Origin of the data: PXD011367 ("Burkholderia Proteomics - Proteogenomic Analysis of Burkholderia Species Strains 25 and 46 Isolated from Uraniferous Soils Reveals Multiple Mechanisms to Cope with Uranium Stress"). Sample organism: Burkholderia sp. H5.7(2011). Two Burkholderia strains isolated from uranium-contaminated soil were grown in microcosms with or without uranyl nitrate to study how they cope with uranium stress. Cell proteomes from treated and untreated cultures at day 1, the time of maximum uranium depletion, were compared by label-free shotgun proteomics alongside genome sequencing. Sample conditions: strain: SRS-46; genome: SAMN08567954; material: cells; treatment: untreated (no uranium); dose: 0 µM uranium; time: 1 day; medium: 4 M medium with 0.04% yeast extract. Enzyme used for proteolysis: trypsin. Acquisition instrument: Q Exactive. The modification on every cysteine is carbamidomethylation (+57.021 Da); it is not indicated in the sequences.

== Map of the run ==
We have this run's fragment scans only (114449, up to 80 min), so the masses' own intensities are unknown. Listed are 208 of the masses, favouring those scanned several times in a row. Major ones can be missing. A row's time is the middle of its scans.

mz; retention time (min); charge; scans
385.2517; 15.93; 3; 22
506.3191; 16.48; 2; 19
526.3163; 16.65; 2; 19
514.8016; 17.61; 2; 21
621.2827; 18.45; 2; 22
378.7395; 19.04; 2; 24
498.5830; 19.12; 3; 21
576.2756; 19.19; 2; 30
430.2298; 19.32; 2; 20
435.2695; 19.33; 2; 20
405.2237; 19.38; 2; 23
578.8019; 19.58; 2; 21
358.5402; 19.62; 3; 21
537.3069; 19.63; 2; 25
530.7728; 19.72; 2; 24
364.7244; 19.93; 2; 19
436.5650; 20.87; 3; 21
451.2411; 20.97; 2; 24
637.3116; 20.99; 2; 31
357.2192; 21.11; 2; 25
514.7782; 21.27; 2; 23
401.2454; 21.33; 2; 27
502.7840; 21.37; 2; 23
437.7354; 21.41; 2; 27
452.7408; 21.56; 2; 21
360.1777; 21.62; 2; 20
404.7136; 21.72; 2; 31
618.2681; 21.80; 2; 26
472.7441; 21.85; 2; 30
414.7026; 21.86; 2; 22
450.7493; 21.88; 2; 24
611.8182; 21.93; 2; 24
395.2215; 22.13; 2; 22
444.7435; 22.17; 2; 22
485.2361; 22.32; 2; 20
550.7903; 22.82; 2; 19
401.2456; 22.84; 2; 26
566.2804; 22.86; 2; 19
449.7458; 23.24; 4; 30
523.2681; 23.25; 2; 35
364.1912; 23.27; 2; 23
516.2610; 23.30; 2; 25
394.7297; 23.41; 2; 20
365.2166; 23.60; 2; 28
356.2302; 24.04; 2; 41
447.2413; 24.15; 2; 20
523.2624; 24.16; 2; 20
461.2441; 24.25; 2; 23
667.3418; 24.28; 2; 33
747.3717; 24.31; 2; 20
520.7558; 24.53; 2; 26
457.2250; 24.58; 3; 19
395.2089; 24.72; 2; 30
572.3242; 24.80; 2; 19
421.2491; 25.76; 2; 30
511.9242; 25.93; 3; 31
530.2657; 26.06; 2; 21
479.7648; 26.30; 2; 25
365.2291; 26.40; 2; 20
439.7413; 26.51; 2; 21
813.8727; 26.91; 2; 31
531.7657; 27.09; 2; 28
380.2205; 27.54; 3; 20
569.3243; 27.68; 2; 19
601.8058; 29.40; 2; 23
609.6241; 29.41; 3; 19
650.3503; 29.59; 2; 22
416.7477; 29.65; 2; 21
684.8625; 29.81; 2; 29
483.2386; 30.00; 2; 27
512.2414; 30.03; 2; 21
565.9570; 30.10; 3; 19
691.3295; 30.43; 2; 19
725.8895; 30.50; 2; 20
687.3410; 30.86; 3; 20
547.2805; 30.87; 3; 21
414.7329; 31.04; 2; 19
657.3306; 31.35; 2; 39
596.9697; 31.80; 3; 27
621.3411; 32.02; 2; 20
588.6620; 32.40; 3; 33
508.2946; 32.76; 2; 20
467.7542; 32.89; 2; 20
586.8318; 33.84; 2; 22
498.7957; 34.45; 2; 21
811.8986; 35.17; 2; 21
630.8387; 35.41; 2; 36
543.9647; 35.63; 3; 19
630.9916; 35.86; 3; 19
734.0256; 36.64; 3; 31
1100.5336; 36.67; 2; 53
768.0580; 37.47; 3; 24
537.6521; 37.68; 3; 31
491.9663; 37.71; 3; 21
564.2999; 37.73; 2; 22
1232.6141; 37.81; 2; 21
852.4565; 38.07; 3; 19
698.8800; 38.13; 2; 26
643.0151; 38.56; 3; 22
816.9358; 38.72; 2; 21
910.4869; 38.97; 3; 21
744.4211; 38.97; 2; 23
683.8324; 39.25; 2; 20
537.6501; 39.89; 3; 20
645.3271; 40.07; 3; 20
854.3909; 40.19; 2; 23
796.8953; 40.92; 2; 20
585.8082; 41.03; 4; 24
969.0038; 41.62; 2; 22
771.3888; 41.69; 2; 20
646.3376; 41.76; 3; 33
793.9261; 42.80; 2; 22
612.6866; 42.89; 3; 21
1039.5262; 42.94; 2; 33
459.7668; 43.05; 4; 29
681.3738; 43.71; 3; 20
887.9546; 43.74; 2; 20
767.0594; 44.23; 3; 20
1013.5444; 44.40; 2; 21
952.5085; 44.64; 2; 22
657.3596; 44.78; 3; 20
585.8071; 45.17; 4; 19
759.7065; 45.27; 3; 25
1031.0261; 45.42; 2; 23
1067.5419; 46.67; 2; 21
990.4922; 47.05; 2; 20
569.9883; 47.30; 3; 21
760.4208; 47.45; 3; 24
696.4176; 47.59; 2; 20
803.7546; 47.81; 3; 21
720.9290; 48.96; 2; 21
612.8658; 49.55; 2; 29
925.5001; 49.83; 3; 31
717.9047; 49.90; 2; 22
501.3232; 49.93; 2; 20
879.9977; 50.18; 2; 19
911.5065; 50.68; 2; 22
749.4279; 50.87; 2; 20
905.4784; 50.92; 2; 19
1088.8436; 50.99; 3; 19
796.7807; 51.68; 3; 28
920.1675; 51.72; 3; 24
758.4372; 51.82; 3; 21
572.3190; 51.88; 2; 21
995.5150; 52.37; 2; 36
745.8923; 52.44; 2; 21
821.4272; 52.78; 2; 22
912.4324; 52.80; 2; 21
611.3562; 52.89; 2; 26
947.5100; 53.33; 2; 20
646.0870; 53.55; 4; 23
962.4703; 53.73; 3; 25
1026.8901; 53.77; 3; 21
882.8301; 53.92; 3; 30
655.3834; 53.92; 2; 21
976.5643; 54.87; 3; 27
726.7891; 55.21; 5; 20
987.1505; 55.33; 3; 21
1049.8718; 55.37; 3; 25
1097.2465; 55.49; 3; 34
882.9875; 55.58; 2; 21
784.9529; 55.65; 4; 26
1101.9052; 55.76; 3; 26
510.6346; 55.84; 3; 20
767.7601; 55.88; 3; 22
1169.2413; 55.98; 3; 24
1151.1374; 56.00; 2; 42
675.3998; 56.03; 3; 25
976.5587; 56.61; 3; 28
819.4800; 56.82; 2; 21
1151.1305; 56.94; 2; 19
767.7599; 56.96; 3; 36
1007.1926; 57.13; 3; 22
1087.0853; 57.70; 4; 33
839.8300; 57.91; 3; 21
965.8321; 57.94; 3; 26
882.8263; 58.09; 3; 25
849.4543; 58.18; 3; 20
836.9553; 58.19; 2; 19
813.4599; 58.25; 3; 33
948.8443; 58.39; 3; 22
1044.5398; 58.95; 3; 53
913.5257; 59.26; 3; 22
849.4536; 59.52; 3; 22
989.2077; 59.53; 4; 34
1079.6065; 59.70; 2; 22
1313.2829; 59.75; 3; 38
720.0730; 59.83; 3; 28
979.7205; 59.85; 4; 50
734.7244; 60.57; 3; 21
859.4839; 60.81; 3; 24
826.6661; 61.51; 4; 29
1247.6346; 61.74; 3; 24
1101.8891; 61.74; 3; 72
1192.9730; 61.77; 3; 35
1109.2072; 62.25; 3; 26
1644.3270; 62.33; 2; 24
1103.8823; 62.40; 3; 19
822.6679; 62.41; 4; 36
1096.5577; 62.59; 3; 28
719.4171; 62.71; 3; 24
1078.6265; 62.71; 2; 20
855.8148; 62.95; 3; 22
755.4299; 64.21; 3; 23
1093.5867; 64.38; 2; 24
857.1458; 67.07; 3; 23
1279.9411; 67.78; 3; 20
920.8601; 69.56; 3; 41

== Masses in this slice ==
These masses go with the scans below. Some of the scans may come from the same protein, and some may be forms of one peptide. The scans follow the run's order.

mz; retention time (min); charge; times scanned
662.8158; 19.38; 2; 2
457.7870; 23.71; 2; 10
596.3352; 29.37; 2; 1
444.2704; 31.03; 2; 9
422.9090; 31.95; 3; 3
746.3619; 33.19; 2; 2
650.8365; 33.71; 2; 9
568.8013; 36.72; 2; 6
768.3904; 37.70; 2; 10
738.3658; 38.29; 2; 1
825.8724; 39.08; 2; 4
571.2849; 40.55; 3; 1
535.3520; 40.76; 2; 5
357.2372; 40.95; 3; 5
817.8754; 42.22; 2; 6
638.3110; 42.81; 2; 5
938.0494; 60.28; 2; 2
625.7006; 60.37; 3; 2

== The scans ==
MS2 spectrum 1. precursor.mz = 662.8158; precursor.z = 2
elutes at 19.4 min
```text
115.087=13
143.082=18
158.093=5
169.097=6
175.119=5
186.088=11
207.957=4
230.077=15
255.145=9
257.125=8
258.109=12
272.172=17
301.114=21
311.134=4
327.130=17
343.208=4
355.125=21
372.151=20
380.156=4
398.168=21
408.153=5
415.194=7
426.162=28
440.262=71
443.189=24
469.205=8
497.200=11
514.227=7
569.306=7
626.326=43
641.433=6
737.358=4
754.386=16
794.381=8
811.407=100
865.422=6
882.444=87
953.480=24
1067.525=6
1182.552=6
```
Ion assignments:
- y1 +R, 175.119
- y6, 953.480
- y7 +N, 1067.525
- y8 +D, 1182.552
- b2 +AA, 143.082
- b3 +D, 258.109
- b4 +N, 372.151
- y1-NH3, 158.093
- b4-NH3, 355.125
- a2, 115.087
Potential peptides:
1. AADNWCRYLR (65%)

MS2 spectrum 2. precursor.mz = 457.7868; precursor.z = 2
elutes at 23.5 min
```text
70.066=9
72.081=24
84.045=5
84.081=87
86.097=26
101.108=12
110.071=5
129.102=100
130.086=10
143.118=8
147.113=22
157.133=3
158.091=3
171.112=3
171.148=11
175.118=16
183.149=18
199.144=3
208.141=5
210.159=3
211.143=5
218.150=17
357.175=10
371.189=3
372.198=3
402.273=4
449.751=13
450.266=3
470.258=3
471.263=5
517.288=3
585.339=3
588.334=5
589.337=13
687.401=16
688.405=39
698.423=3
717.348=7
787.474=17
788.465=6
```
Ion assignments:
- y1 +K, 147.113
- y2 +A, 218.150
- y4 +AI, 402.273
- y5 +D, 517.288
- y6 +A, 588.334
- y7 +V, 687.401
- y1-H2O, 129.102
- y1-NH3, 130.086
- b2-H2O, 210.159
- b2-NH3, 211.143
- a1, 101.108
- internal-VADA, 357.175
- internal-ADAI, 371.189
- imm. V, 72.081
- imm. K-NH3, 84.081
- imm. L/I, 86.097
Potential peptides:
1. KVVADAIAK (99%)

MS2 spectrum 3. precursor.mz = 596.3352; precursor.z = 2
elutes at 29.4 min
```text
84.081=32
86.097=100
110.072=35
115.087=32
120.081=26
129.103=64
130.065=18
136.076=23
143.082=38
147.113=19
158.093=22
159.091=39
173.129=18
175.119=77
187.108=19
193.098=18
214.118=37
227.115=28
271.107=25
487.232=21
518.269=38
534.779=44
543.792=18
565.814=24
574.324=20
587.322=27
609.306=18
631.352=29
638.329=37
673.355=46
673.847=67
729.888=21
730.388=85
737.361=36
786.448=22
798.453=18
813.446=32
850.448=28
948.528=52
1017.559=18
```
Ion assignments:
- y1 +R, 175.119
- y6, 518.269
- y7 +L, 631.352
- y10 +GFL, 948.528
- y1-NH3, 158.093
- b2-NH3, 227.115
- imm. L/I, 86.097
- imm. F, 120.081
Potential peptides:
1. SRGFLLGGTAGR (90%)

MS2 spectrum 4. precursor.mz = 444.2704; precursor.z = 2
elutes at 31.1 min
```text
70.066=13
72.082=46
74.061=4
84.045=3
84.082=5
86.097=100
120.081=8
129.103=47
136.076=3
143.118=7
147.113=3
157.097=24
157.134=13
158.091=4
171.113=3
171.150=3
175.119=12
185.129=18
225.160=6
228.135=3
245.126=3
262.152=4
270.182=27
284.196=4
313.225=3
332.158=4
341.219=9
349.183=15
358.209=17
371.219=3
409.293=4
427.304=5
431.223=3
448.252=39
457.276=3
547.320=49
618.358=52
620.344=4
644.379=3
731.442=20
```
Ion assignments:
- y1 +R, 175.119
- y2 +S, 262.152
- y3 +S, 349.183
- y4 +V, 448.252
- y5 +V, 547.320
- y6 +A, 618.358
- y7 +L, 731.442
- b2 +GV, 157.097
- b3 +L, 270.182
- b4 +A, 341.219
- y1-NH3, 158.091
- y2-NH3, 245.126
- y3-NH3, 332.158
- y4-NH3, 431.223
- a2, 129.103
- a4, 313.225
- internal-AV-CO, 143.118
- internal-LA-CO, 157.134
- internal-AV, 171.113
- internal-LA, 185.129
- internal-VLA, 284.196
- imm. V, 72.082
- imm. L/I, 86.097
Potential peptides:
1. GVLAVVSSR (99%)

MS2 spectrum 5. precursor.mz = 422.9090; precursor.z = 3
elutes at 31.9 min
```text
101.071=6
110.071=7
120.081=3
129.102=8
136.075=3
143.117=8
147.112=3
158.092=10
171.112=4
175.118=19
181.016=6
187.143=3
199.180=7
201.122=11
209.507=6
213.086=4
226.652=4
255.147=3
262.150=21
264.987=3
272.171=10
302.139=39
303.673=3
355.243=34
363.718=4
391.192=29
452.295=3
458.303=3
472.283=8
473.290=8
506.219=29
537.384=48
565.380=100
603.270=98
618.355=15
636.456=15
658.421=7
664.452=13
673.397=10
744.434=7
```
Ion assignments:
- y1 +R, 175.118
- y2 +S, 262.150
- y3 +E, 391.192
- y4 +D, 506.219
- y5 +P, 603.270
- y5(2+), 302.139
- b3 +RVV, 355.243
- b4 +P, 452.295
- b4(2+), 226.652
- b5 +I, 565.380
- b6 +V, 664.452
- y1-NH3, 158.092
- b2-NH3(2+), 120.081
- a5, 537.384
- a6, 636.456
- internal-PD, 213.086
Potential peptides:
1. RVVPIVPDESR (99%)

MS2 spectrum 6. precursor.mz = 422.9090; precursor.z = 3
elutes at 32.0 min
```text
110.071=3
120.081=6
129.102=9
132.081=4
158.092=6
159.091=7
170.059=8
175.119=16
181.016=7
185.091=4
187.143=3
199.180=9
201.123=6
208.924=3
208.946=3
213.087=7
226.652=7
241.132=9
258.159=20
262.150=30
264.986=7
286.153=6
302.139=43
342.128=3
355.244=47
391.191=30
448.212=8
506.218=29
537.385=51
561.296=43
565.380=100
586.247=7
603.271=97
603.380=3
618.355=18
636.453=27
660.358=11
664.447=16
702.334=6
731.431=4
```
Same precursor as scan 5 and at about the same time. Recurring here: scan 5's b5, b6, y1, y2, y3, y4, y5 and y5(2+).
Ion assignments:
- y1 +R, 175.119
- y2 +S, 262.150
- y3 +E, 391.191
- y4 +D, 506.218
- y5 +P, 603.271
- y5(2+), 302.139
- y6 +V, 702.334
- b3 +RVV, 355.244
- b4(2+) +P, 226.652
- b5 +I, 565.380
- b6 +V, 664.447
- y1-NH3, 158.092
- y5-NH3, 586.247
- b2-NH3(2+), 120.081
- a5, 537.385
- a6, 636.453
- internal-PD-CO, 185.091
- internal-PD, 213.087
- internal-PDE, 342.128
Potential peptides:
1. RVVPIVPDESR (99%)

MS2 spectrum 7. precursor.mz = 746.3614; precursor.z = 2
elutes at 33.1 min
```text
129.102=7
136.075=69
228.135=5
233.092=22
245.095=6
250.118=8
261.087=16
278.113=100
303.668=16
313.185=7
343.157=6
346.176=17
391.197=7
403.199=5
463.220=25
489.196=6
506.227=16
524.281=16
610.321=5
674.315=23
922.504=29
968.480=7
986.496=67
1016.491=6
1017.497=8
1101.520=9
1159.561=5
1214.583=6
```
Ion assignments:
- y4, 463.220
- y6 +PN, 674.315
- y9 +PSK, 986.496
- y10 +D, 1101.520
- b2 +YN, 278.113
- b3 +L, 391.197
- b4 +D, 506.227
- y6-CH4SO, 610.321
- y9-H2O, 968.480
- b2-NH3, 261.087
- b4-NH3, 489.196
- a2, 250.118
- internal-NL, 228.135
- internal-PM(ox), 245.095
- internal-PSK, 313.185
- internal-PSKPN, 524.281
- imm. Y, 136.075
Potential peptides:
1. YNLDPSKPNPM(ox)TV (90%)

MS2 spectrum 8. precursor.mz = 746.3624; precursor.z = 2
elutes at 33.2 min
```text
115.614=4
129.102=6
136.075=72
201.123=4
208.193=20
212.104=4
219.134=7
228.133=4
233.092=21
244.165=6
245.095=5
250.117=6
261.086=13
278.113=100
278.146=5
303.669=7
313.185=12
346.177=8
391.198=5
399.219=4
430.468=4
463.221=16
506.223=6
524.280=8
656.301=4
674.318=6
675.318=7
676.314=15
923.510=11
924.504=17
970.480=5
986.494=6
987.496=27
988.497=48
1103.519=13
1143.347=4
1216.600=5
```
Same precursor as scan 7 and at about the same time. The peaks in common include scan 7's b2, b3, b4, y4, y6 and y9.
Ion assignments:
- y2 +TV, 219.134
- y4 +PM(ox), 463.221
- y6 +PN, 674.318
- y9 +PSK, 986.494
- b2 +YN, 278.113
- b3 +L, 391.198
- b4 +D, 506.223
- y2-H2O, 201.123
- y6-H2O, 656.301
- b2-NH3, 261.086
- a2, 250.117
- internal-PN, 212.104
- internal-NL, 228.133
- internal-PM(ox), 245.095
- internal-PSK, 313.185
- internal-PSKPN, 524.280
- imm. Y, 136.075
Potential peptides:
1. YNLDPSKPNPM(ox)TV (99%)

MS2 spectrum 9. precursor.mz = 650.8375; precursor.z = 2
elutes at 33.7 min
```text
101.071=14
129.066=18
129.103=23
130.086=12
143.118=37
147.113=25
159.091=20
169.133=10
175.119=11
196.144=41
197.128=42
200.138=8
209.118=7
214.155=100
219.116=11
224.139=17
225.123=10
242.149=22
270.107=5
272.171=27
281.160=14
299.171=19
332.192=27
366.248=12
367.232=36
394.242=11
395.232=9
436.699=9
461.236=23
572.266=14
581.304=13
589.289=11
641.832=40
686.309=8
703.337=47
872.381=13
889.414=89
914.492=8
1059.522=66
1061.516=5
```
Ion assignments:
- y1 +K, 147.113
- y3 +GQ, 332.192
- y4 +E, 461.236
- y5 +Q, 589.289
- y6 +N, 703.337
- y7 +W, 889.414
- y9 +GI, 1059.522
- b2 +QI, 242.149
- b3 +G, 299.171
- y1-H2O, 129.103
- y1-NH3, 130.086
- y5-NH3, 572.266
- y6-NH3, 686.309
- y7-NH3, 872.381
- y7-NH3(2+), 436.699
- b2-H2O, 224.139
- b2-NH3, 225.123
- b3-H2O, 281.160
- b4-H2O, 394.242
- b4-NH3, 395.232
- b5-NH3, 581.304
- a1, 101.071
- a2, 214.155
- parent-H2O(2+), 641.832
- imm. W, 159.091
Potential peptides:
1. QIGIWNQEGQK (99%)

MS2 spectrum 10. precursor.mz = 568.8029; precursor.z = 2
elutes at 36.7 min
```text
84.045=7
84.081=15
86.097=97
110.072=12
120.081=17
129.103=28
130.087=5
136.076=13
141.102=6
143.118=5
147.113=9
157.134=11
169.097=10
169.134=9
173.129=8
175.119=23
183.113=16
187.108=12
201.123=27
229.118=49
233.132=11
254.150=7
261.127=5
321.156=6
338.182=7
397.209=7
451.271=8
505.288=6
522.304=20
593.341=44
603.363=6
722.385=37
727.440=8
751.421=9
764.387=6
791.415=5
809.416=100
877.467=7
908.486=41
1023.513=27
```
Ion assignments:
- y1 +R, 175.119
- y2 +Y, 338.182
- y3 +L, 451.271
- y4 +A, 522.304
- y5 +A, 593.341
- y6 +E, 722.385
- y7 +S, 809.416
- y8 +V, 908.486
- y9 +D, 1023.513
- b2 +LD, 229.118
- y2-NH3, 321.156
- b4-H2O, 397.209
- a2, 201.123
- internal-VS-H2O, 169.097
- internal-VS, 187.108
- imm. E-H2O, 84.045
- imm. L/I, 86.097
- imm. Y, 136.076
Potential peptides:
1. LDVSEAALYR (99%)

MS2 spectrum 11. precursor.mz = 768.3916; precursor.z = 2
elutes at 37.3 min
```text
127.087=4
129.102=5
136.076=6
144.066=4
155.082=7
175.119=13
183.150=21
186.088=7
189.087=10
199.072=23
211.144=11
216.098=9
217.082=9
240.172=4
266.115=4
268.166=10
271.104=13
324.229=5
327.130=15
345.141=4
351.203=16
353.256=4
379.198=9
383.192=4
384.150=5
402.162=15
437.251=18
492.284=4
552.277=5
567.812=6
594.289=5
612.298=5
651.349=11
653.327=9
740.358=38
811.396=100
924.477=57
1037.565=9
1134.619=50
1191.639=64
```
Ion assignments: nothing assigned
Potential peptides: no confident match

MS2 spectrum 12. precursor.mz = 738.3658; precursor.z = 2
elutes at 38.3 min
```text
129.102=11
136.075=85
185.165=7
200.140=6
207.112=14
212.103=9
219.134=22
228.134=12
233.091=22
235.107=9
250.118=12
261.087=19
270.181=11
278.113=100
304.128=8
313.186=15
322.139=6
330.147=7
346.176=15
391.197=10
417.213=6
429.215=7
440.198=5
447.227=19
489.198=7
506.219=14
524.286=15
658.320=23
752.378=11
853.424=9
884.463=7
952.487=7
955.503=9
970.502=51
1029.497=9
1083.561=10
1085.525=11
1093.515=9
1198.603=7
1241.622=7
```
Against scan 7, this peptide measures about 15.99 Da lighter. Shared peaks include scan 7's b2, b3 and b4. Moved by the same mass: scan 7's y4 to 447.227, y6 to 658.320, y9 to 970.502, y10 to 1085.525.
Ion assignments:
- y2 +TV, 219.134
- y4 +PM, 447.227
- y6 +PN, 658.320
- y9 +PSK, 970.502
- y10 +D, 1085.525
- y11 +L, 1198.603
- b2 +YN, 278.113
- b3 +L, 391.197
- b4 +D, 506.219
- b9, 1029.497
- y4-H2O, 429.215
- y9-H2O, 952.487
- b2-NH3, 261.087
- b4-NH3, 489.198
- a2, 250.118
- internal-NL-CO, 200.140
- internal-PN, 212.103
- internal-NL, 228.134
- internal-PSK, 313.186
- internal-PMT, 330.147
- internal-PNPM, 440.198
- imm. Y, 136.075
Potential peptides:
1. YNLDPSKPNPMTV (99%)

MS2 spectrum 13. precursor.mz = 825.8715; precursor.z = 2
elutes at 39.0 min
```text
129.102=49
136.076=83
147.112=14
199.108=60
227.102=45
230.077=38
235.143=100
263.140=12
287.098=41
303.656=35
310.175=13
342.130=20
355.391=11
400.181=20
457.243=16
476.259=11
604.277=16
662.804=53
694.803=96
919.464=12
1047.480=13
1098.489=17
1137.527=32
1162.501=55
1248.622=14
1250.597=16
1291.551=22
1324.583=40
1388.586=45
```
Ion assignments:
- y1 +K, 147.112
- y2 +Y, 310.175
- y3 +F, 457.243
- y4 +M(ox), 604.277
- y9, 1162.501
- y10 +E, 1291.551
- y11 +P, 1388.586
- y11(2+), 694.803
- b2 +YV, 263.140
- y1-H2O, 129.102
- y11-CH4SO(2+), 662.804
- a2, 235.143
- internal-PE-CO, 199.108
- internal-PE, 227.102
- internal-PED, 342.130
- imm. Y, 136.076
Potential peptides:
1. YVPEDSDQLM(ox)FYK (99%)

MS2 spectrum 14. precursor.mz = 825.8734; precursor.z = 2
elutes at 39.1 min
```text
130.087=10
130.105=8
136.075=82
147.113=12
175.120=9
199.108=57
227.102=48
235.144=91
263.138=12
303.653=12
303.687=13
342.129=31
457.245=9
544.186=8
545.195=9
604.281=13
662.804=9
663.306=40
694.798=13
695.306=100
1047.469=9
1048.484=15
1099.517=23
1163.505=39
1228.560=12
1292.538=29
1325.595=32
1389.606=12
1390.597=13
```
The same precursor as scan 13 and at about the same time. The peaks in common include scan 13's b2, y1, y3, y4 and y11(2+).
Ion assignments:
- y1 +K, 147.113
- y3 +FY, 457.245
- y4 +M(ox), 604.281
- y11(2+), 694.798
- b2 +YV, 263.138
- b9, 1047.469
- y1-NH3, 130.087
- y11-CH4SO(2+), 662.804
- a2, 235.144
- internal-PED, 342.129
- internal-PEDSD, 544.186
- imm. Y, 136.075
Potential peptides:
1. YVPEDSDQLM(ox)FYK (90%)

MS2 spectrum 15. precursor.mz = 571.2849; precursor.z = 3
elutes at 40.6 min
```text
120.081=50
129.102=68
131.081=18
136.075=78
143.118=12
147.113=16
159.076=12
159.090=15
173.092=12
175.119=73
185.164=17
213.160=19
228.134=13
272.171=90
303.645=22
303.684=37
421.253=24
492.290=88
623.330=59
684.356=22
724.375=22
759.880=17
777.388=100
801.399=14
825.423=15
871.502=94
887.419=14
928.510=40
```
Ion assignments:
- y1 +R, 175.119
- y3 +FV, 421.253
- y4 +A, 492.290
- y5 +M, 623.330
- y6 +T, 724.375
- y7 +T, 825.423
- y12(2+), 684.356
- y14(2+) +GE, 777.388
- b2 +GT, 159.076
- b9, 887.419
- a2, 131.081
- imm. F, 120.081
Potential peptides:
1. GTGEGREISTTMAFVR (99%)

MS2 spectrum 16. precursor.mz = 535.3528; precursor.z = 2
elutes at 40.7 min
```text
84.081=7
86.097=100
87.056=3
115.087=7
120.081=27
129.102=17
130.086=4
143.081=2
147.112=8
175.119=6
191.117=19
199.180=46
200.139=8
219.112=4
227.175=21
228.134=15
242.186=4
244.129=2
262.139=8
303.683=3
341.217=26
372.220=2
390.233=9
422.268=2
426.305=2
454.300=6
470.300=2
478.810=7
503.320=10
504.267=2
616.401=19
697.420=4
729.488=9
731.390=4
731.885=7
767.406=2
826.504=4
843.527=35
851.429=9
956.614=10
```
Ion assignments:
- y1 +K, 147.112
- y2 +D, 262.139
- y3 +K, 390.233
- y4 +L, 503.320
- y5 +L, 616.401
- y6 +I, 729.488
- y7 +N, 843.527
- y7(2+), 422.268
- y8 +L, 956.614
- y8(2+), 478.810
- b2 +IL, 227.175
- b3 +N, 341.217
- b4 +I, 454.300
- y1-H2O, 129.102
- y1-NH3, 130.086
- y2-H2O, 244.129
- y3-H2O, 372.220
- y7-NH3, 826.504
- y8-NH3(2+), 470.300
- a2, 199.180
- a4, 426.305
- internal-LN-CO, 200.139
- internal-LN, 228.134
- internal-LK, 242.186
- imm. K-NH3, 84.081
- imm. L/I, 86.097
- imm. N, 87.056
Potential peptides:
1. ILNILLKDK (99%)

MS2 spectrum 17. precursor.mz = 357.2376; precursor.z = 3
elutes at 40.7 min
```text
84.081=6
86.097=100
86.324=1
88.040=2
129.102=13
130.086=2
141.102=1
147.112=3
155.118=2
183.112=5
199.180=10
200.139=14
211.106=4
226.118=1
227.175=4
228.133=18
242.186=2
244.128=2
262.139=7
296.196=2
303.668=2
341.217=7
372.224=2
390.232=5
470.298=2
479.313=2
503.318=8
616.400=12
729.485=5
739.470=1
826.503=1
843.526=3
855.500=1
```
Same neutral mass as scan 16, at another charge and at about the same time. Recurring here: that scan's b3, y1, y2, y3, y4, y5, y6 and y7.
Ion assignments:
- y1 +K, 147.112
- y2 +D, 262.139
- y3 +K, 390.232
- y4 +L, 503.318
- y5 +L, 616.400
- y6 +I, 729.485
- y7 +N, 843.526
- b2 +IL, 227.175
- b3 +N, 341.217
- y1-H2O, 129.102
- y1-NH3, 130.086
- y2-H2O, 244.128
- y3-H2O, 372.224
- y7-NH3, 826.503
- y8-NH3(2+), 470.298
- a2, 199.180
- internal-LN-CO, 200.139
- internal-LN, 228.133
- internal-LK, 242.186
- imm. K-NH3, 84.081
- imm. L/I, 86.097
- imm. D, 88.040
Potential peptides:
1. ILNILLKDK (99%)

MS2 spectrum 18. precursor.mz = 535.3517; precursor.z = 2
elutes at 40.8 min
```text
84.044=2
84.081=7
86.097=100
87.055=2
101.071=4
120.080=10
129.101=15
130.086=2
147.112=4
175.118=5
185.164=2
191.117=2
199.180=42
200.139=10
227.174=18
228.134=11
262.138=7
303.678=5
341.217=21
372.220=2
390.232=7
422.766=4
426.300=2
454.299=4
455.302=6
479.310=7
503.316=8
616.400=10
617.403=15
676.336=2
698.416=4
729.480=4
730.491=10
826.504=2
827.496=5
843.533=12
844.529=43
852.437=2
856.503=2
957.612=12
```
The same neutral mass as scan 17, at another charge and at about the same time. Shared peaks include that scan's b3, y1, y2, y3, y4, y5, y6 and y7.
Ion assignments:
- y1 +K, 147.112
- y2 +D, 262.138
- y3 +K, 390.232
- y4 +L, 503.316
- y5 +L, 616.400
- y6 +I, 729.480
- y7 +N, 843.533
- b2 +IL, 227.174
- b3 +N, 341.217
- b4 +I, 454.299
- y1-H2O, 129.101
- y1-NH3, 130.086
- y3-H2O, 372.220
- y7-NH3, 826.504
- a2, 199.180
- internal-LN-CO, 200.139
- internal-LN, 228.134
- imm. K-NH3, 84.081
- imm. L/I, 86.097
- imm. N, 87.055
Potential peptides:
1. ILNILLKDK (99%)

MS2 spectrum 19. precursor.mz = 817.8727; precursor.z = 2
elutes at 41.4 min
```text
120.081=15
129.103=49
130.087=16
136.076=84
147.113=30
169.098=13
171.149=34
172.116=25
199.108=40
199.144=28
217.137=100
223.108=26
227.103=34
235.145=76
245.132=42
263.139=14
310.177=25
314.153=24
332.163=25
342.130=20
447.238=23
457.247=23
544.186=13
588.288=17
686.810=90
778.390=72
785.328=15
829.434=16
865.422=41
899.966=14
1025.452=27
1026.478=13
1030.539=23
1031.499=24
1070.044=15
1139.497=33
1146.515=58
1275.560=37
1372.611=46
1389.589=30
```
Compared with scan 13, the neutral mass is about 16.00 Da lighter. Recurring here: scan 13's b2, y1, y2 and y3. Moved by the same mass, divided by the ion's charge: scan 13's y4 to 588.288, y9 to 1146.515, y10 to 1275.560, y11 to 1372.611, y11(2+) to 686.810.
Ion assignments:
- y1 +K, 147.113
- y2 +Y, 310.177
- y3 +F, 457.247
- y4 +M, 588.288
- y6 +QL, 829.434
- y9 +DSD, 1146.515
- y10 +E, 1275.560
- y11 +P, 1372.611
- y11(2+), 686.810
- b2 +YV, 263.139
- y1-H2O, 129.103
- y1-NH3, 130.087
- b2-H2O, 245.132
- a2, 235.145
- internal-PE-CO, 199.108
- internal-PE, 227.103
- internal-PED, 342.130
- internal-PEDSD, 544.186
- imm. F, 120.081
- imm. Y, 136.076
Potential peptides:
1. YVPEDSDQLMFYK (99%)

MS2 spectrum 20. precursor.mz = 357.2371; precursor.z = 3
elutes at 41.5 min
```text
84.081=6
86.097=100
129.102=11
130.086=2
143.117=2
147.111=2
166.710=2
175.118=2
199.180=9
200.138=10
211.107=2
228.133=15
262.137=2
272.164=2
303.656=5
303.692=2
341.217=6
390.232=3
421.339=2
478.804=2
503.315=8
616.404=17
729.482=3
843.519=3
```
Same neutral mass as scan 18, at another charge. The peaks in common include scan 18's b3, y1, y2, y3, y4, y5, y6 and y7.
Ion assignments:
- y1 +K, 147.111
- y2 +D, 262.137
- y3 +K, 390.232
- y4 +L, 503.315
- y5 +L, 616.404
- y6 +I, 729.482
- y7 +N, 843.519
- y8(2+) +L, 478.804
- b3 +ILN, 341.217
- y1-H2O, 129.102
- y1-NH3, 130.086
- a2, 199.180
- internal-LN-CO, 200.138
- internal-LN, 228.133
- imm. K-NH3, 84.081
- imm. L/I, 86.097
Potential peptides:
1. ILNILLKDK (99%)

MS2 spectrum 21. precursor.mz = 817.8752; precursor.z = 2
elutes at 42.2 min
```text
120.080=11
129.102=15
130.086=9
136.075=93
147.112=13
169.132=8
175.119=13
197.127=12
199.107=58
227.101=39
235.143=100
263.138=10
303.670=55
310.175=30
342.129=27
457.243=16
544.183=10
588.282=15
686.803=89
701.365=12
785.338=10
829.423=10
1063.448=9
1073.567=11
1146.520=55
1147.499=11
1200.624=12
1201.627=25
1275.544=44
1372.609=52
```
Same precursor as scan 19. The peaks in common include that scan's y2, y3, y4, y6, y9, y10, y11 and y11(2+).
Ion assignments:
- y1 +K, 147.112
- y2 +Y, 310.175
- y3 +F, 457.243
- y4 +M, 588.282
- y5 +L, 701.365
- y6 +Q, 829.423
- y9 +DSD, 1146.520
- y10 +E, 1275.544
- y11 +P, 1372.609
- y11(2+), 686.803
- b2 +YV, 263.138
- y1-H2O, 129.102
- y1-NH3, 130.086
- a2, 235.143
- internal-VP-CO, 169.132
- internal-VP, 197.127
- internal-PE-CO, 199.107
- internal-PE, 227.101
- internal-PED, 342.129
- internal-PEDSD, 544.183
- imm. F, 120.080
- imm. Y, 136.075
Potential peptides:
1. YVPEDSDQLMFYK (99%)

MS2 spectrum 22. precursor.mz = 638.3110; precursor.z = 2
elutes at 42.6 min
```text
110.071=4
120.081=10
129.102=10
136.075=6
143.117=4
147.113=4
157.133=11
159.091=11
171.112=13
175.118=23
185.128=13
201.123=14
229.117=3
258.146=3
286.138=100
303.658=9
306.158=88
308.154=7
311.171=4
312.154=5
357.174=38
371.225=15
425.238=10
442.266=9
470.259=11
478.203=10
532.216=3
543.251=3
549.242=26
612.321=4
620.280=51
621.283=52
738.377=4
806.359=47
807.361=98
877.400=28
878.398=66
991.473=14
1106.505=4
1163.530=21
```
Ion assignments:
- y1 +R, 175.118
- y2 +M, 306.158
- y4 +GD, 478.203
- y5 +A, 549.242
- y6 +A, 620.280
- y7 +W, 806.359
- y8 +A, 877.400
- b2 +IG, 171.112
- b3 +D, 286.138
- b5 +LA, 470.259
- y5-NH3, 532.216
- a2, 143.117
- a3, 258.146
- a5, 442.266
- internal-LA-CO, 157.133
- internal-LA, 185.128
- internal-DL-CO, 201.123
- internal-DL, 229.117
- internal-GDLA, 357.174
- imm. W, 159.091
Potential peptides:
1. IGDLAWAAGDMR (99%)

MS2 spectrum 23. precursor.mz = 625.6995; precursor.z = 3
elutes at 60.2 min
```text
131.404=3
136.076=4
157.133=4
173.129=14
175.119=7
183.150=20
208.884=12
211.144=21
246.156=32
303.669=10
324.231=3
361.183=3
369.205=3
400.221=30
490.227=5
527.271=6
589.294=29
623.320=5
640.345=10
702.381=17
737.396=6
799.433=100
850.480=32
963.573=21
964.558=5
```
Ion assignments:
- y1 +R, 175.119
- y2 +A, 246.156
- y3 +D, 361.183
- y4 +E, 490.227
- y5 +V, 589.294
- y6 +L, 702.381
- y7 +P, 799.433
- y7(2+), 400.221
- b5, 527.271
- b6 +L, 640.345
- b7 +P, 737.396
- b8 +I, 850.480
- b9 +L, 963.573
- b6-NH3, 623.320
- internal-LP-CO, 183.150
- internal-LP, 211.144
- internal-LLP, 324.231
Potential peptides:
1. GPMQLLPILLPLVEDAR (99%)

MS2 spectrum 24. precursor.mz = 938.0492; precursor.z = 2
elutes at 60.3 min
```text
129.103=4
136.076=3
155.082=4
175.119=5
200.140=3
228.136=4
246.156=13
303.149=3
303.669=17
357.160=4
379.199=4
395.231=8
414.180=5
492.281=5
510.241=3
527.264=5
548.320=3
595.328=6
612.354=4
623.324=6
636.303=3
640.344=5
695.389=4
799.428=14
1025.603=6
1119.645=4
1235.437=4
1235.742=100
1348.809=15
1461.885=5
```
The same neutral mass as scan 23, in a different charge state and at about the same time. The peaks in common include scan 23's b5, b6, y1, y2 and y7.
Ion assignments:
- y1 +R, 175.119
- y2 +A, 246.156
- y7, 799.428
- y9 +LL, 1025.603
- y11 +PI, 1235.742
- y12 +L, 1348.809
- y13 +L, 1461.885
- b2 +GP, 155.082
- b4 +MQ, 414.180
- b5 +L, 527.264
- b6 +L, 640.344
- b5-NH3, 510.241
- b6-NH3, 623.324
- a6, 612.354
- internal-PMQ, 357.160
Potential peptides:
1. GPMQLLPILLPLVEDAR (99%)

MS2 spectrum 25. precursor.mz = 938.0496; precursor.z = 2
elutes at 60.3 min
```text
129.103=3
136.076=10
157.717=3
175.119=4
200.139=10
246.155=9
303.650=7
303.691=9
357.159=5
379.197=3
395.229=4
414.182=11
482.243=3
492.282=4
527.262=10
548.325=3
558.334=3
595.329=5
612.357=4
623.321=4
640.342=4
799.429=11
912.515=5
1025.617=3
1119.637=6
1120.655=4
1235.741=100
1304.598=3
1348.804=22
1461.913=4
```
The same precursor as scan 24 and at about the same time. The peaks in common include scan 24's b6, y1, y2, y7, y9, y11, y12 and y13.
Ion assignments:
- y1 +R, 175.119
- y2 +A, 246.155
- y7, 799.429
- y8 +L, 912.515
- y9 +L, 1025.617
- y11 +PI, 1235.741
- y12 +L, 1348.804
- y13 +L, 1461.913
- b4, 414.182
- b5 +L, 527.262
- b6 +L, 640.342
- y10-H2O, 1120.655
- b6-NH3, 623.321
- a6, 612.357
- internal-PMQ, 357.159
Potential peptides:
1. GPMQLLPILLPLVEDAR (99%)

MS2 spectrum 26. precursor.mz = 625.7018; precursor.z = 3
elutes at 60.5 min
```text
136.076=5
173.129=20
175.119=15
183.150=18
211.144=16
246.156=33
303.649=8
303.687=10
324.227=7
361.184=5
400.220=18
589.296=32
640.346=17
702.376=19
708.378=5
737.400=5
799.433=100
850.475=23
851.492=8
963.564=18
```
The same neutral mass as scan 24, at another charge and at about the same time. The peaks in common include that scan's b6, y1, y2 and y7.
Ion assignments:
- y1 +R, 175.119
- y2 +A, 246.156
- y3 +D, 361.184
- y5 +VE, 589.296
- y6 +L, 702.376
- y7 +P, 799.433
- y7(2+), 400.220
- b6, 640.346
- b7 +P, 737.400
- b8 +I, 850.475
- b9 +L, 963.564
- internal-LP-CO, 183.150
- internal-LP, 211.144
- internal-LLP, 324.227
Potential peptides:
1. GPMQLLPILLPLVEDAR (99%)

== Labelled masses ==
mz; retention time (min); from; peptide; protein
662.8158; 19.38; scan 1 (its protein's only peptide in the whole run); AADNWCRYLR (uncertain); Uncharacterized protein (A0AAX2RDA8), if the peptide is right (rests on one peptide)
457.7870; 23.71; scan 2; KVVADAIAK; aceE
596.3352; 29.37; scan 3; SRGFLLGGTAGR; aceE
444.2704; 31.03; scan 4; GVLAVVSSR; Short chain dehydrogenase (A0A2S8J5J2)
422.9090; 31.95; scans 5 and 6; RVVPIVPDESR; aceE
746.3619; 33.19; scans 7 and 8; YNLDPSKPNPM(ox)TV; aceE
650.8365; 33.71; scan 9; QIGIWNQEGQK; aceE (or a close relative)
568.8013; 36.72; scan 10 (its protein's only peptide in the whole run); LDVSEAALYR; Dihydroorotate oxidase (A0A119MLC0) (rests on one peptide)
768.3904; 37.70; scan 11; unknown; -
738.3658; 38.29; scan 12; YNLDPSKPNPMTV; aceE
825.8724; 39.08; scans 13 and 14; YVPEDSDQLM(ox)FYK; aceE
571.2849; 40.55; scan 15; GTGEGREISTTMAFVR; aceE
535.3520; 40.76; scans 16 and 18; ILNILLKDK; aceE
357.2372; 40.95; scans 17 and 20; ILNILLKDK; aceE
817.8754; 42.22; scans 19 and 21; YVPEDSDQLMFYK; aceE
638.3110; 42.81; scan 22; IGDLAWAAGDMR; aceE
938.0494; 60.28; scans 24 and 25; GPMQLLPILLPLVEDAR; Short chain dehydrogenase (A0A2S8J5J2)
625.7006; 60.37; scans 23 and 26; GPMQLLPILLPLVEDAR; Short chain dehydrogenase (A0A2S8J5J2)

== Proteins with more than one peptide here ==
- Scans 2, 3, 5, 6, 7, 8, 9, 12, 13, 14, 15, 16, 17, 18, 19, 20, 21 and 22: 9 peptides of Pyruvate dehydrogenase E1 component (aceE, A0AB74DAP9, Burkholderia ubonensis). These scans cover residues 493-517, 522-532, 542-565, 615-638 and 877-898 of its 898 residues. 1 of the peptides could also come from a close relative.
- Scans 4, 23, 24, 25 and 26: 2 peptides of Short chain dehydrogenase (C5615_01390, A0A2S8J5J2, Burkholderia cepacia). These scans cover residues 106-131 of its 225 residues.